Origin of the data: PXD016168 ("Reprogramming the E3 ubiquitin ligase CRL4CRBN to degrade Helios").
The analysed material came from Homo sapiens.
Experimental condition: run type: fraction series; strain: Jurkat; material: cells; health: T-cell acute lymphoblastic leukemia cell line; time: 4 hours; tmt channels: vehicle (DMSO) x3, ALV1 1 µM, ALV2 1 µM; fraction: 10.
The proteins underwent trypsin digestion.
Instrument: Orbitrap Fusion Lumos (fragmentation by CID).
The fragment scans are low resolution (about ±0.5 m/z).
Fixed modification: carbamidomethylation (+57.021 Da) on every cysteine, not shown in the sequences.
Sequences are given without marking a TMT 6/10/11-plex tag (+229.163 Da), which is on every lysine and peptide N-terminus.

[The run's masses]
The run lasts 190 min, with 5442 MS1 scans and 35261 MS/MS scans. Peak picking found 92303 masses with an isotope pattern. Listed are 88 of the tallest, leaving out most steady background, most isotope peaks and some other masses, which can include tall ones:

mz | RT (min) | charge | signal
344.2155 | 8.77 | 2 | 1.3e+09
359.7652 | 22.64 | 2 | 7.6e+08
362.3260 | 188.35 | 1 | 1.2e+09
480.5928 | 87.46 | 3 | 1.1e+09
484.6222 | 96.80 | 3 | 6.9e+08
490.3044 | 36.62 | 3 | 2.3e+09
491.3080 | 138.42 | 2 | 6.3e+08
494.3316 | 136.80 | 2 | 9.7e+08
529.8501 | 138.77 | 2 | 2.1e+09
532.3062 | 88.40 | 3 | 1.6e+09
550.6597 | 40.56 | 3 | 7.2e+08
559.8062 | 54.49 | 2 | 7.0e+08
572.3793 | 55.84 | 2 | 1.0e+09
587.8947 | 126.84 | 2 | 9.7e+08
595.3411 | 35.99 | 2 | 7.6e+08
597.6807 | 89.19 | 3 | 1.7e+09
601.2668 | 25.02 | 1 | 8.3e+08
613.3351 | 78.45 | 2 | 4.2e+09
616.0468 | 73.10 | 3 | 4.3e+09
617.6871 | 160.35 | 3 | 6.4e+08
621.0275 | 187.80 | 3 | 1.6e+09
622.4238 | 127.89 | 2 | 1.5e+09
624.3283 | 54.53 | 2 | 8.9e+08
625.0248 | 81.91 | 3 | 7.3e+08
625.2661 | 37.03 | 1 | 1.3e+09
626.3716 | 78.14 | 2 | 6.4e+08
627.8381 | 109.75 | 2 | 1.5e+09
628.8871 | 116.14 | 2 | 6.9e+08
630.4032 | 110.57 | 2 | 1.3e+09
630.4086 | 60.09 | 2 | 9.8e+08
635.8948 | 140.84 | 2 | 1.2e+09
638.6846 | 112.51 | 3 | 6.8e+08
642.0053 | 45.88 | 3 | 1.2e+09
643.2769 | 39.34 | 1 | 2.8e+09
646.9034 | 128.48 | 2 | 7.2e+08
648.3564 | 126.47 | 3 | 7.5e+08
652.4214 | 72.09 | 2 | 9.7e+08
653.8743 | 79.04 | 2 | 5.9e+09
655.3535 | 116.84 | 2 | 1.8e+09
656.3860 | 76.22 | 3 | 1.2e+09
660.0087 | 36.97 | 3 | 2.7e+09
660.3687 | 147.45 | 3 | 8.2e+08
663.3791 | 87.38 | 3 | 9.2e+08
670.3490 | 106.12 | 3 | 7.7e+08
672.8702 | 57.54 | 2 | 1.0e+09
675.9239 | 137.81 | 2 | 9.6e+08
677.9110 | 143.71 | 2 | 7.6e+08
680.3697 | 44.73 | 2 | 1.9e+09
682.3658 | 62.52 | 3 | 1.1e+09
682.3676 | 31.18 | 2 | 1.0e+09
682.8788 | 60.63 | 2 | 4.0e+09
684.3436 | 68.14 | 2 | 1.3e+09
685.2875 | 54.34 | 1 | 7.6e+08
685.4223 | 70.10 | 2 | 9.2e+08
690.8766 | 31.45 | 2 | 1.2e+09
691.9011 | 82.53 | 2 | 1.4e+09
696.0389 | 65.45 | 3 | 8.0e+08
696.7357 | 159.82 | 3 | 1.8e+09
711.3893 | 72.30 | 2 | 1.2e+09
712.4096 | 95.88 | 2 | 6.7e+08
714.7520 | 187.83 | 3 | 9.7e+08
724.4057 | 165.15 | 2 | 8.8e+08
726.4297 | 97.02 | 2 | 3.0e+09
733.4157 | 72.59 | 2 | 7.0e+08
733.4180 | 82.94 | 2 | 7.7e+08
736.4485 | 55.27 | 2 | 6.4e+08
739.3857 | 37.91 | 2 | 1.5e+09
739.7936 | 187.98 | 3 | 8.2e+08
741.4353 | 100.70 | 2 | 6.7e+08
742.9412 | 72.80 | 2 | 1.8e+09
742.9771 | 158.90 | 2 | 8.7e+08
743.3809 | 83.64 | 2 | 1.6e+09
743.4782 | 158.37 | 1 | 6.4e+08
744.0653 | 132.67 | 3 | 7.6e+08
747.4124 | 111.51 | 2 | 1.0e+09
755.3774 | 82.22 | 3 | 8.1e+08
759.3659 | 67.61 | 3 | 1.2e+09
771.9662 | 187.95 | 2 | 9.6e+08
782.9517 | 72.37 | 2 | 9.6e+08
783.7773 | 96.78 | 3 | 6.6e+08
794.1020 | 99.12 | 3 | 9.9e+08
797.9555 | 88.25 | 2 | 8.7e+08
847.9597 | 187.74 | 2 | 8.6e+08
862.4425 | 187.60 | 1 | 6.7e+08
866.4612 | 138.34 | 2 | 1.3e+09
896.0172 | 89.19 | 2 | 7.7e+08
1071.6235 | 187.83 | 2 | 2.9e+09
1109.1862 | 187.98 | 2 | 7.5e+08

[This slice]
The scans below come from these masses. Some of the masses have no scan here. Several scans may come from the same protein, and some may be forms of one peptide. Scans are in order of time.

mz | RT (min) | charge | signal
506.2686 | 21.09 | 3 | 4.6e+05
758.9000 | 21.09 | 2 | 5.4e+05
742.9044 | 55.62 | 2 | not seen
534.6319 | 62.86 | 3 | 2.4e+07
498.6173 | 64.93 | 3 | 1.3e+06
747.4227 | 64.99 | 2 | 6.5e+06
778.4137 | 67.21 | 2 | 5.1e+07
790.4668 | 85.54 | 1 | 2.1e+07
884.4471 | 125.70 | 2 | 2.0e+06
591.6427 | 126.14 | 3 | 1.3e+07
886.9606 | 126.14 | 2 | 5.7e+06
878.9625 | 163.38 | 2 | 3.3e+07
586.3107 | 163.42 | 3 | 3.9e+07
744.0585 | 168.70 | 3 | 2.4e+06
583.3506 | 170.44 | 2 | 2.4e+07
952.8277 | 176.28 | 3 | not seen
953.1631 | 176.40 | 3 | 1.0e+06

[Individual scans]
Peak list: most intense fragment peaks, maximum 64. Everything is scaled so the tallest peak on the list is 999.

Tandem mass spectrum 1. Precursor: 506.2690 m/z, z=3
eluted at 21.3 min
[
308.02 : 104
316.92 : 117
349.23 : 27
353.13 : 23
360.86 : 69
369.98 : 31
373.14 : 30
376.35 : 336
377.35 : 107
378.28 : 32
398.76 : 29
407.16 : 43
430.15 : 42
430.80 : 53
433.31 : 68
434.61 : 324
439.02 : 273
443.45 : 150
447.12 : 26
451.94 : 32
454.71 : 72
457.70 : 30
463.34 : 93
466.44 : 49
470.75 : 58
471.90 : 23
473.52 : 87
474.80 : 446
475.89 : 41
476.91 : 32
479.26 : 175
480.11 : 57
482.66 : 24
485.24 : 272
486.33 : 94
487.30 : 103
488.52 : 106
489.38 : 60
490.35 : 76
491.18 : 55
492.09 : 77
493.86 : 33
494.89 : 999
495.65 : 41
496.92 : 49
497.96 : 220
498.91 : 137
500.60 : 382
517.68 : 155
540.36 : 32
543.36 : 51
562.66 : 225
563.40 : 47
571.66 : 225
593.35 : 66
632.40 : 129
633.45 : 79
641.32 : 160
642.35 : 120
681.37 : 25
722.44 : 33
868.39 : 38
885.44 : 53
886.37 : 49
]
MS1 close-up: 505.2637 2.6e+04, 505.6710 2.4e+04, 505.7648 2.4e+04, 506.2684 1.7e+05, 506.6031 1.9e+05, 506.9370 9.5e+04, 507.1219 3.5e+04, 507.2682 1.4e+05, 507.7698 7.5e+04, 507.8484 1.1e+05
Peaks accounted for: {"376.35": "y1 +K", "632.40": "y3 +QQ", "316.92": "y3++", "439.02": "y5++ +PM[+15.9949]", "540.36": "b2 +YM[+15.9949]", "641.32": "b3 +T", "885.44": "b5 +PM[+15.9949]", "443.45": "b5++", "571.66": "b7++ +QQ", "487.30": "y2-NH3", "562.66": "y7++ or b7-H2O++", "500.60": "precursor-H2O+++", "377.35": "y1 isotope"}
Potential peptides:
#1 YM[+15.9949]TPM[+15.9949]QQK 95%
Source protein: Protein polybromo-1 (PBRM1, Q86U86)

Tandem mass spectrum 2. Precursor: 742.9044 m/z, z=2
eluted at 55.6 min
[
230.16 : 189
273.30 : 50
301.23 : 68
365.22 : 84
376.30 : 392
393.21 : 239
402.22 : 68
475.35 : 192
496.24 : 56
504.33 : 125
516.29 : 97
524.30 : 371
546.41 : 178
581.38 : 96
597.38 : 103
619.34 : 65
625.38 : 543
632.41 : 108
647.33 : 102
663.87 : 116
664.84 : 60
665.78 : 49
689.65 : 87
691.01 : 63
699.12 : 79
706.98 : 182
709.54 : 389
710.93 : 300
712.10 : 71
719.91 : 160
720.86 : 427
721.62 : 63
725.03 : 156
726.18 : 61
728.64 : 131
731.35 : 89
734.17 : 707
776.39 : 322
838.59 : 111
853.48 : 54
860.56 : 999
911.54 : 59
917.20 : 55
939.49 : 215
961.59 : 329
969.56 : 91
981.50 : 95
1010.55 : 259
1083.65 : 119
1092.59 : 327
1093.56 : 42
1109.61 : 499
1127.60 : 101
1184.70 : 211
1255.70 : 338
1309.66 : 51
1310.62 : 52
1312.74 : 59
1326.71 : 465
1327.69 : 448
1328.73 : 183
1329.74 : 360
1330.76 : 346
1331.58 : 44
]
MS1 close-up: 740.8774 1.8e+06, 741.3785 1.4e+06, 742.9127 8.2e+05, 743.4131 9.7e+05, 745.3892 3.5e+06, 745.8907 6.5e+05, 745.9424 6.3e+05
Relative to scan 1, the neutral mass is about 31.99 Da lighter. Shared peaks include scan 1's y1 and y3. Shifted by that mass: scan 1's b5 to 853.48.
Peaks accounted for: {"376.30": "y1 +K", "504.33": "y2 +Q", "632.41": "y3 +Q", "860.56": "y5 +PM", "961.59": "y6 +T", "1092.59": "y7 +M", "393.21": "b1 +Y", "524.30": "b2 +M", "625.38": "b3 +T", "853.48": "b5 +PM", "981.50": "b6 +Q", "1109.61": "b7 +Q", "365.22": "a1", "496.24": "a2", "597.38": "a3", "734.17": "precursor-H2O++", "1093.56": "y7 isotope"}
Potential peptides:
#1 YMTPMQQK 98%
Source protein: Protein polybromo-1 (PBRM1, Q86U86)

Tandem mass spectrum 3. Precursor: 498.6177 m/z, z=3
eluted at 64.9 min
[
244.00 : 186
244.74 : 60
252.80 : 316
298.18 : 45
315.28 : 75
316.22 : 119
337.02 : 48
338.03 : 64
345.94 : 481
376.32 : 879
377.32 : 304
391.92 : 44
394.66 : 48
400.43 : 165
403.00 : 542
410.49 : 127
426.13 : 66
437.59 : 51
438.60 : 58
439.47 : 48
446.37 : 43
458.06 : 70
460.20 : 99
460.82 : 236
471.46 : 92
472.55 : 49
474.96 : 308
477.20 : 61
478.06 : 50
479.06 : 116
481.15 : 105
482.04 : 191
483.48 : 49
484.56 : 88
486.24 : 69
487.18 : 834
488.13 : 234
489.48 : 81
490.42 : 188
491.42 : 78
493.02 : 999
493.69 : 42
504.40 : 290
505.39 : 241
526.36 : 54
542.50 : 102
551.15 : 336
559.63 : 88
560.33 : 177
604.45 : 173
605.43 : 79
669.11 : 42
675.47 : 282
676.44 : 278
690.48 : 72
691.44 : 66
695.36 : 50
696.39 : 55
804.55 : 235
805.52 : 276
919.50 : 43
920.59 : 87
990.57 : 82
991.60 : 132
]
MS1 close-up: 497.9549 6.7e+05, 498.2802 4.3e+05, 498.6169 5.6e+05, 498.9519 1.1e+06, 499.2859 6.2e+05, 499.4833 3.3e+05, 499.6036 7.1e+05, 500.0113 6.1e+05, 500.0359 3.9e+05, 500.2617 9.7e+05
Peaks accounted for: {"376.32": "y1 +K", "504.40": "y2 +Q", "252.80": "y2++", "690.48": "y4 +N[+0.9840]A", "345.94": "y4++", "410.49": "y5++ +E", "559.63": "y8++ +LNA", "490.42": "b2 +FL", "604.45": "b3 +N", "675.47": "b4 +A", "804.55": "b5 +E", "403.00": "b5++", "919.50": "b6 +N[+0.9840]", "460.20": "b6++", "990.57": "b7 +A", "493.02": "precursor-H2O+++", "491.42": "b2 isotope", "605.43": "b3 isotope"}
Potential peptides:
#1 FLNAEN[+0.9840]AQK 90%
#2 FLN[+0.9840]AENAQK 5%
Positional isomers that this scan does not fully resolve.
Source protein: Ran-specific GTPase-activating protein (RANBP1, P43487)

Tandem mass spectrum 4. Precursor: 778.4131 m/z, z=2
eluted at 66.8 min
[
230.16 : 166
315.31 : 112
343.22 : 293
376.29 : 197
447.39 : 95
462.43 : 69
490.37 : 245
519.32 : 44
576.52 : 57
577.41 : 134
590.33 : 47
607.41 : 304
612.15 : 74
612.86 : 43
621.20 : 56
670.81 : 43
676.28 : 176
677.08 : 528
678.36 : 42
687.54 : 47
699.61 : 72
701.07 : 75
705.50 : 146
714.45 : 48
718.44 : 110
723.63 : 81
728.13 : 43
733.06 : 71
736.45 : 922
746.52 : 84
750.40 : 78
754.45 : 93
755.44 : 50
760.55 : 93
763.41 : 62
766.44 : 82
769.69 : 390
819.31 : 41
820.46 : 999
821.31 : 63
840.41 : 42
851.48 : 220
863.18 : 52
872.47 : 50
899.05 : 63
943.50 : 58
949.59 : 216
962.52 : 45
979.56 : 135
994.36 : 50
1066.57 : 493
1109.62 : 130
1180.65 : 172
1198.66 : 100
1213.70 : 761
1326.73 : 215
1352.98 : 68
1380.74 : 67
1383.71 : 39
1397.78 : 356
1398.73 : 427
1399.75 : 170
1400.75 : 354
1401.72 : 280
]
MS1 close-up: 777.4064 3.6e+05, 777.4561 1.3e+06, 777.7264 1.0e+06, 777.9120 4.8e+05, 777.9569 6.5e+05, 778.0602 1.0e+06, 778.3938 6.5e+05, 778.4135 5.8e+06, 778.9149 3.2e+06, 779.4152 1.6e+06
Peaks accounted for: {"376.29": "y1 +K", "447.39": "y2 +A", "607.41": "y3 +C", "736.45": "y4 +E", "851.48": "y5 +D", "979.56": "y6 +Q", "1066.57": "y7 +S", "1213.70": "y8 +F", "343.22": "b1 +L", "490.37": "b2 +F", "577.41": "b3 +S", "705.50": "b4 +Q", "820.46": "b5 +D", "949.59": "b6 +E", "1109.62": "b7 +C", "1180.65": "b8 +A", "590.33": "y3-NH3", "718.44": "y4-H2O", "962.52": "y6-NH3", "687.54": "b4-H2O", "315.31": "a1", "462.43": "a2", "769.69": "precursor-H2O++", "821.31": "b5 isotope"}
Potential peptides:
#1 LFSQDECAK 99%
Source protein: RNA demethylase ALKBH5 (ALKBH5, Q6P6C2)

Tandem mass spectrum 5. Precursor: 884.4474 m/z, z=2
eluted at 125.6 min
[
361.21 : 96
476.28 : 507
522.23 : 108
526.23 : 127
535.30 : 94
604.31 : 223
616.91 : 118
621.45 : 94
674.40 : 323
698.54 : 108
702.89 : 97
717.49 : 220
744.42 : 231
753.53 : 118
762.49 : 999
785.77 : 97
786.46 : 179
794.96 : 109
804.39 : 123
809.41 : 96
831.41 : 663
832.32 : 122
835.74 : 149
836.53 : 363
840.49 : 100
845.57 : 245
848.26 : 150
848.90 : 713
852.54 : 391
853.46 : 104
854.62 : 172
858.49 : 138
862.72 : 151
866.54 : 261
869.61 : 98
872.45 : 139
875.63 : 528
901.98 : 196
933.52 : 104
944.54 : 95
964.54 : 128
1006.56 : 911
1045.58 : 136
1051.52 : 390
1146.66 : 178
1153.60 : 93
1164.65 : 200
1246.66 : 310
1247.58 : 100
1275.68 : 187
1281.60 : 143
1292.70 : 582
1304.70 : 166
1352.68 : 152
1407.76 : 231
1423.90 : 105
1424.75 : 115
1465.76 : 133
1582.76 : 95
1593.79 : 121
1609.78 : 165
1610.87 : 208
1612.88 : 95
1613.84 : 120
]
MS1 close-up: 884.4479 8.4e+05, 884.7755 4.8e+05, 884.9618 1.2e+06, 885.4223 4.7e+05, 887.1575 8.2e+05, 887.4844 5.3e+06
Peaks accounted for: {"762.49": "y6", "964.54": "y8 +SD", "1051.52": "y9 +S", "526.23": "y9++", "1164.65": "y10 +L", "1292.70": "y11 +Q", "1407.76": "y12 +D", "361.21": "b1 +M", "476.28": "b2 +D", "604.31": "b3 +Q", "717.49": "b4 +L", "804.39": "b5 +S", "1006.56": "b7 +SD", "1153.60": "b8 +F", "1281.60": "b9 +Q", "1352.68": "b10 +A", "1465.76": "b11 +L", "1593.79": "b12 +Q", "744.42": "y6-H2O", "1146.66": "y10-H2O", "1275.68": "y11-NH3", "786.46": "b5-H2O", "875.63": "precursor-H2O++"}
Potential peptides:
#1 MDQLSSDFQALQR 99%
Source protein: Nesprin-3 (SYNE3, Q6ZMZ3)

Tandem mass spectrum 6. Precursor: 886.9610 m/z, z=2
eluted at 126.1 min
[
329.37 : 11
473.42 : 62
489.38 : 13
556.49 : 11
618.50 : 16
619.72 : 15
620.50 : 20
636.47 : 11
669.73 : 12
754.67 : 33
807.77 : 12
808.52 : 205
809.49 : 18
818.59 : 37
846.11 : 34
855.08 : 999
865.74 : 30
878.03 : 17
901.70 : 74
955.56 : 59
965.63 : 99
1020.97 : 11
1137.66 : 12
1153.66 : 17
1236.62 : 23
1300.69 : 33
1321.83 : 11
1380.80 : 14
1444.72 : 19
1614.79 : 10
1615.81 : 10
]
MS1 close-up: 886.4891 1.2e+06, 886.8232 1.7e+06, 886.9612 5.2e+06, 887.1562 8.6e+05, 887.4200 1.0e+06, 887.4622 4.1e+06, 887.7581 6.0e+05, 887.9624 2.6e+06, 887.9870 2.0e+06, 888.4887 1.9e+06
Peaks accounted for: {"473.42": "y2 +PK", "620.50": "y3 +M[+15.9949]", "818.59": "y5 +PT", "965.63": "y6 +F", "329.37": "b1 +V", "489.38": "b2 +C", "636.47": "b3 +F", "808.52": "b5 +GD", "955.56": "b6 +F", "1153.66": "b8 +PT", "1300.69": "b9 +M[+15.9949]", "809.49": "b5 isotope"}
Potential peptides:
#1 VCFGDFPTM[+15.9949]PK 99%
Source protein: Zinc phosphodiesterase ELAC protein 2 (ELAC2, Q9BQ52)

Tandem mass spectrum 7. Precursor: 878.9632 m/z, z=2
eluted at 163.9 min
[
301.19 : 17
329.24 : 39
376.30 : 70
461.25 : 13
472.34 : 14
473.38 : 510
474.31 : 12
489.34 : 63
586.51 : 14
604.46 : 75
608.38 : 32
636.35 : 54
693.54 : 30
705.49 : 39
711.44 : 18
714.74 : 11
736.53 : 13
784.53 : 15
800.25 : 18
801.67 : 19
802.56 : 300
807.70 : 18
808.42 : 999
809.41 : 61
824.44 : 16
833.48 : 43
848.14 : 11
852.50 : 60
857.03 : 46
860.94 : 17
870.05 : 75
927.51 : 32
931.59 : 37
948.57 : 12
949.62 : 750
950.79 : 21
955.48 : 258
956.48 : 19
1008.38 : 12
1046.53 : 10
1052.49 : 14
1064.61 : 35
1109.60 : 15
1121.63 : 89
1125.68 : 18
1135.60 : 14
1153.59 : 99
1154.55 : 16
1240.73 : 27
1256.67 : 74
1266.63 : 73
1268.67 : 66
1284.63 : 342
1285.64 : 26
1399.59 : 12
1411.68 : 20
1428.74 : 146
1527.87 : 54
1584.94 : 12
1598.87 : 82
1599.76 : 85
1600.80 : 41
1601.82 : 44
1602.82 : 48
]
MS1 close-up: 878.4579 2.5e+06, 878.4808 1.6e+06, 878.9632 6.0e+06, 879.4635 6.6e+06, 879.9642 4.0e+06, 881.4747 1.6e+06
Relative to scan 6, this peptide measures about 16.00 Da lighter. Shared peaks include scan 6's b1, b2, b3, b5, b6, b8 and y2. Shifted by that mass: scan 6's b9 to 1284.63, y3 to 604.46, y5 to 802.56, y6 to 949.62.
Peaks accounted for: {"376.30": "y1 +K", "473.38": "y2 +P", "604.46": "y3 +M", "705.49": "y4 +T", "802.56": "y5 +P", "949.62": "y6 +F", "1064.61": "y7 +D", "1121.63": "y8 +G", "1268.67": "y9 +F", "1428.74": "y10 +C", "329.24": "b1 +V", "489.34": "b2 +C", "636.35": "b3 +F", "693.54": "b4 +G", "808.42": "b5 +D", "955.48": "b6 +F", "1153.59": "b8 +PT", "1284.63": "b9 +M", "931.59": "y6-H2O", "1135.60": "b8-H2O", "1266.63": "b9-H2O", "608.38": "a3", "927.51": "a6", "1256.67": "a9", "870.05": "precursor-H2O++", "474.31": "y2 isotope", "809.41": "b5 isotope", "950.79": "y6 isotope", "956.48": "b6 isotope", "1154.55": "b8 isotope", "1285.64": "b9 isotope"}
Potential peptides:
#1 VCFGDFPTMPK 99%
Source protein: Zinc phosphodiesterase ELAC protein 2 (ELAC2, Q9BQ52)

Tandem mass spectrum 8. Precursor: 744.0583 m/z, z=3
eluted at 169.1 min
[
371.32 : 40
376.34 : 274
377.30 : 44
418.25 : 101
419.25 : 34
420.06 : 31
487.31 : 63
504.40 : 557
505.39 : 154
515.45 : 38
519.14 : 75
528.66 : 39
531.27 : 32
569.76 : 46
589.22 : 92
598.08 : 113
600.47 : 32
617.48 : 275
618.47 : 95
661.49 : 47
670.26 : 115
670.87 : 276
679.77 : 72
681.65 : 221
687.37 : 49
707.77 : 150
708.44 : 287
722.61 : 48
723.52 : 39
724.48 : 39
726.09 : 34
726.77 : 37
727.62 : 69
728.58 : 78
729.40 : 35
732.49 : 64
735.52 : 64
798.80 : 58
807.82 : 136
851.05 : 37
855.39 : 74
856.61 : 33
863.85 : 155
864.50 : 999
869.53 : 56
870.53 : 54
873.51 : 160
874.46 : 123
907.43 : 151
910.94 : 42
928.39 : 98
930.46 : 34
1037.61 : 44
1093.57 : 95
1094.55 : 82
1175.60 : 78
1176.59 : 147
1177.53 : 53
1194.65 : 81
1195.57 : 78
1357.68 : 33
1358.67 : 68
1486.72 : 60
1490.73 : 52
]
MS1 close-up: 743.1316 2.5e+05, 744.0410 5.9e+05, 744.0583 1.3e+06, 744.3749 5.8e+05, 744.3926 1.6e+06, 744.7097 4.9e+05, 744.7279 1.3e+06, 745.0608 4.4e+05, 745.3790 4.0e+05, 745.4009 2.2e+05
Peaks accounted for: {"376.34": "y1 +K", "504.40": "y2 +Q", "617.48": "y3 +L", "1486.72": "y11", "687.37": "b3 +YFF", "930.46": "b6 +GEG", "1093.57": "b7 +Y", "1194.65": "b8 +T", "598.08": "b8++", "1357.68": "b9 +Y", "707.77": "b10++ +G", "807.82": "b12++ +AQ", "863.85": "b13++ +L", "928.39": "b14++ +Q", "600.47": "y3-NH3", "728.58": "y4-NH3", "1176.59": "b8-H2O", "873.51": "b5 or y6", "377.30": "y1 isotope", "505.39": "y2 isotope", "618.47": "y3 isotope", "729.40": "y4-NH3 isotope", "1094.55": "b7 isotope", "1177.53": "b8-H2O isotope"}
Potential peptides:
#1 YFFGEGYTYGAQLQK 99%
Source protein: RNA demethylase ALKBH5 (ALKBH5, Q6P6C2)

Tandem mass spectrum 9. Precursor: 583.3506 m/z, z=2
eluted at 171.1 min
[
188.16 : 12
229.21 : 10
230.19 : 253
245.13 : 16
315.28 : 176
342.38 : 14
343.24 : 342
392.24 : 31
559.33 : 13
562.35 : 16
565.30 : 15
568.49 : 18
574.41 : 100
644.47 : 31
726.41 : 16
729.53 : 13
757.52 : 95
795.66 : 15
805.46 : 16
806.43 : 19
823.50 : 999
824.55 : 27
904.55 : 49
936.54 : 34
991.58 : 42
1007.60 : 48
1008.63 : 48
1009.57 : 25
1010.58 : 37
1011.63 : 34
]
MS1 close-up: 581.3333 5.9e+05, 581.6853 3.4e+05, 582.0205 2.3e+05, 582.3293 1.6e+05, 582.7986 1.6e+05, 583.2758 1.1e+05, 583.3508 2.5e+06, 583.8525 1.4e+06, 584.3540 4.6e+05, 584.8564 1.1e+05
Peaks accounted for: {"823.50": "y7", "343.24": "b1 +I", "644.47": "b4 +PFG", "757.52": "b5 +I", "904.55": "b6 +F", "991.58": "b7 +S", "392.24": "y3-NH3", "805.46": "y7-H2O", "315.28": "a1", "574.41": "precursor-H2O++", "824.55": "y7 isotope"}
Potential peptides:
#1 IPFGIFSR 99%
Source protein: Leucine-rich repeat protein SHOC-2 (SHOC2, Q9UQ13)

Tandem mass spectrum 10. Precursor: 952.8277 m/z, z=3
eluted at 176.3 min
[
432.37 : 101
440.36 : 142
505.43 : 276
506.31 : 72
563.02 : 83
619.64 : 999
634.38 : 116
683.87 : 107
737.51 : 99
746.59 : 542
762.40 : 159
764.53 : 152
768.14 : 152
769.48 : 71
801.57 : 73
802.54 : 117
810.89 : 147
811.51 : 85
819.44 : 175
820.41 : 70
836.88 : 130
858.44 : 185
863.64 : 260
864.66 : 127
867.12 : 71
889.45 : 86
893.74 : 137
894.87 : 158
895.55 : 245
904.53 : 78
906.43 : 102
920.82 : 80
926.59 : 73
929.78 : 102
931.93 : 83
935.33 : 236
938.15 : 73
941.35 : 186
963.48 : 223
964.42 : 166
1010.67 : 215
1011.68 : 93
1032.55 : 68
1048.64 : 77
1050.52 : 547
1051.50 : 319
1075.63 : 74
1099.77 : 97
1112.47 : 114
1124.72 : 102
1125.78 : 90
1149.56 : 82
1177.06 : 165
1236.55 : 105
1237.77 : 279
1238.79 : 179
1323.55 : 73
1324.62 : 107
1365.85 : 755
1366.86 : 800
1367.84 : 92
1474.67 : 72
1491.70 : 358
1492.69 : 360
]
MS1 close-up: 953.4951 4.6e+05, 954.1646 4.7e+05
Peaks accounted for: {"505.43": "y4", "634.38": "y5 +E", "762.40": "y7 +GA", "819.44": "y8 +G", "906.43": "y9 +S", "963.48": "y10 +G", "1050.52": "y11 +S", "1149.56": "y12 +V", "1236.55": "y13 +S", "1323.55": "y14 +S", "1491.70": "y16 +PA", "746.59": "y16++", "867.12": "y18++ +LQ", "440.36": "b2 +PL", "764.53": "b5 +PVQ", "863.64": "b6 +V", "1010.67": "b7 +F", "1124.72": "b8 +N", "563.02": "b8++", "1237.77": "b9 +L", "619.64": "b9++", "1365.85": "b10 +Q", "1112.47": "b21++", "889.45": "y9-NH3", "1032.55": "y11-H2O", "1474.67": "y16-NH3", "737.51": "y16-H2O++", "506.31": "y4 isotope", "820.41": "y8 isotope", "864.66": "b6 isotope", "964.42": "y10 isotope", "1011.68": "b7 isotope", "1051.50": "y11 isotope", "1125.78": "b8 isotope", "1238.79": "b9 isotope", "1366.86": "b10 isotope", "1492.69": "y16 isotope"}
Potential peptides:
#1 PLPVQVFNLQPASSVSGSGGAESQDR 99%
Source protein: Isoform 3 of COP9 signalosome complex subunit 1 (GPS1, Q13098-6)

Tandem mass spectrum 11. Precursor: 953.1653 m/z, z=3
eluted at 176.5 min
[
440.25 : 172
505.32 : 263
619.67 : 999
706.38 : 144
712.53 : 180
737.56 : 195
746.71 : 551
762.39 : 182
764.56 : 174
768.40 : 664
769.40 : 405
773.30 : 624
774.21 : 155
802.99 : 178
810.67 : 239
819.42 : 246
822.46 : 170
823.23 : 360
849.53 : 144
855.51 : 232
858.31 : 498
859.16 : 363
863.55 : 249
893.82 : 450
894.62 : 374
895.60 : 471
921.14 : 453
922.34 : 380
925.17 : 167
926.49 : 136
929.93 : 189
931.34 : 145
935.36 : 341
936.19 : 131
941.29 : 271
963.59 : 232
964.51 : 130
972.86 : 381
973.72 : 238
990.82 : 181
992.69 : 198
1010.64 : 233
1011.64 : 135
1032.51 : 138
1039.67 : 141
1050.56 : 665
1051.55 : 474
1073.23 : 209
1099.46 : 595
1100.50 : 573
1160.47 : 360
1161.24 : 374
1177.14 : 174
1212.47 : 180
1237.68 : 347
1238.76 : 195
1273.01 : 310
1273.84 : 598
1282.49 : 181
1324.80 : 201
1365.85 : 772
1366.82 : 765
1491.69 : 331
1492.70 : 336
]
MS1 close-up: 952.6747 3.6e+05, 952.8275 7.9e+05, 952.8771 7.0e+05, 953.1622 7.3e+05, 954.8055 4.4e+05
Peaks accounted for: {"505.32": "y4", "762.39": "y7 +GAE", "819.42": "y8 +G", "963.59": "y10 +GS", "1050.56": "y11 +S", "1491.69": "y16", "746.71": "y16++", "810.67": "y17++ +Q", "1160.47": "y23++", "440.25": "b2 +PL", "764.56": "b5 +PVQ", "863.55": "b6 +V", "1010.64": "b7 +F", "1237.68": "b9 +NL", "1365.85": "b10 +Q", "1032.51": "y11-H2O", "737.56": "y16-H2O++", "992.69": "b7-H2O", "964.51": "y10 isotope", "1011.64": "b7 isotope", "1051.55": "y11 isotope", "1238.76": "b9 isotope", "1366.82": "b10 isotope", "1492.70": "y16 isotope"}
Potential peptides:
#1 PLPVQVFNLQPASSVSGSGGAESQDR isolated at M+1 85%
#2 something unlisted 15%
Source protein: Isoform 3 of COP9 signalosome complex subunit 1 (GPS1, Q13098-6)

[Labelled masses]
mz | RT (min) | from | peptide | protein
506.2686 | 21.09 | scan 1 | YM[+15.9949]TPM[+15.9949]QQK | PBRM1
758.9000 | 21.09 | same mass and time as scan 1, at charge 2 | YM[+15.9949]TPM[+15.9949]QQK | PBRM1
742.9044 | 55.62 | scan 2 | YMTPMQQK | PBRM1
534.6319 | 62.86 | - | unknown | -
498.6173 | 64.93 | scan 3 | FLNAEN[+0.9840]AQK (site uncertain) | RANBP1
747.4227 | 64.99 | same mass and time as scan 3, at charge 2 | FLNAEN[+0.9840]AQK (site uncertain) | RANBP1
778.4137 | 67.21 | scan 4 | LFSQDECAK | ALKBH5
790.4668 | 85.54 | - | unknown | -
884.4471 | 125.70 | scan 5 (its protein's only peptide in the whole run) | MDQLSSDFQALQR | SYNE3 (rests on one peptide)
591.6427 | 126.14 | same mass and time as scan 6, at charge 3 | VCFGDFPTM[+15.9949]PK | ELAC2
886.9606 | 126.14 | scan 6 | VCFGDFPTM[+15.9949]PK | ELAC2
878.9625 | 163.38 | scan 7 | VCFGDFPTMPK | ELAC2
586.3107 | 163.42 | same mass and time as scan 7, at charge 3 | VCFGDFPTMPK | ELAC2
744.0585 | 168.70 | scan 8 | YFFGEGYTYGAQLQK | ALKBH5
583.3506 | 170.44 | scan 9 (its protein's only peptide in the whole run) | IPFGIFSR | SHOC2 (rests on one peptide)
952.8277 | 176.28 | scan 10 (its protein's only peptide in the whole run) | PLPVQVFNLQPASSVSGSGGAESQDR | GPS1 (rests on one peptide)
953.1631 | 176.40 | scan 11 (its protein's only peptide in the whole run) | PLPVQVFNLQPASSVSGSGGAESQDR isolated at M+1 | GPS1 (rests on one peptide)

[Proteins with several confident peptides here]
- Scans 4 and 8: 2 peptides of RNA demethylase ALKBH5 (ALKBH5, Q6P6C2). These scans cover residues 94-102 and 133-147 of its 394 residues.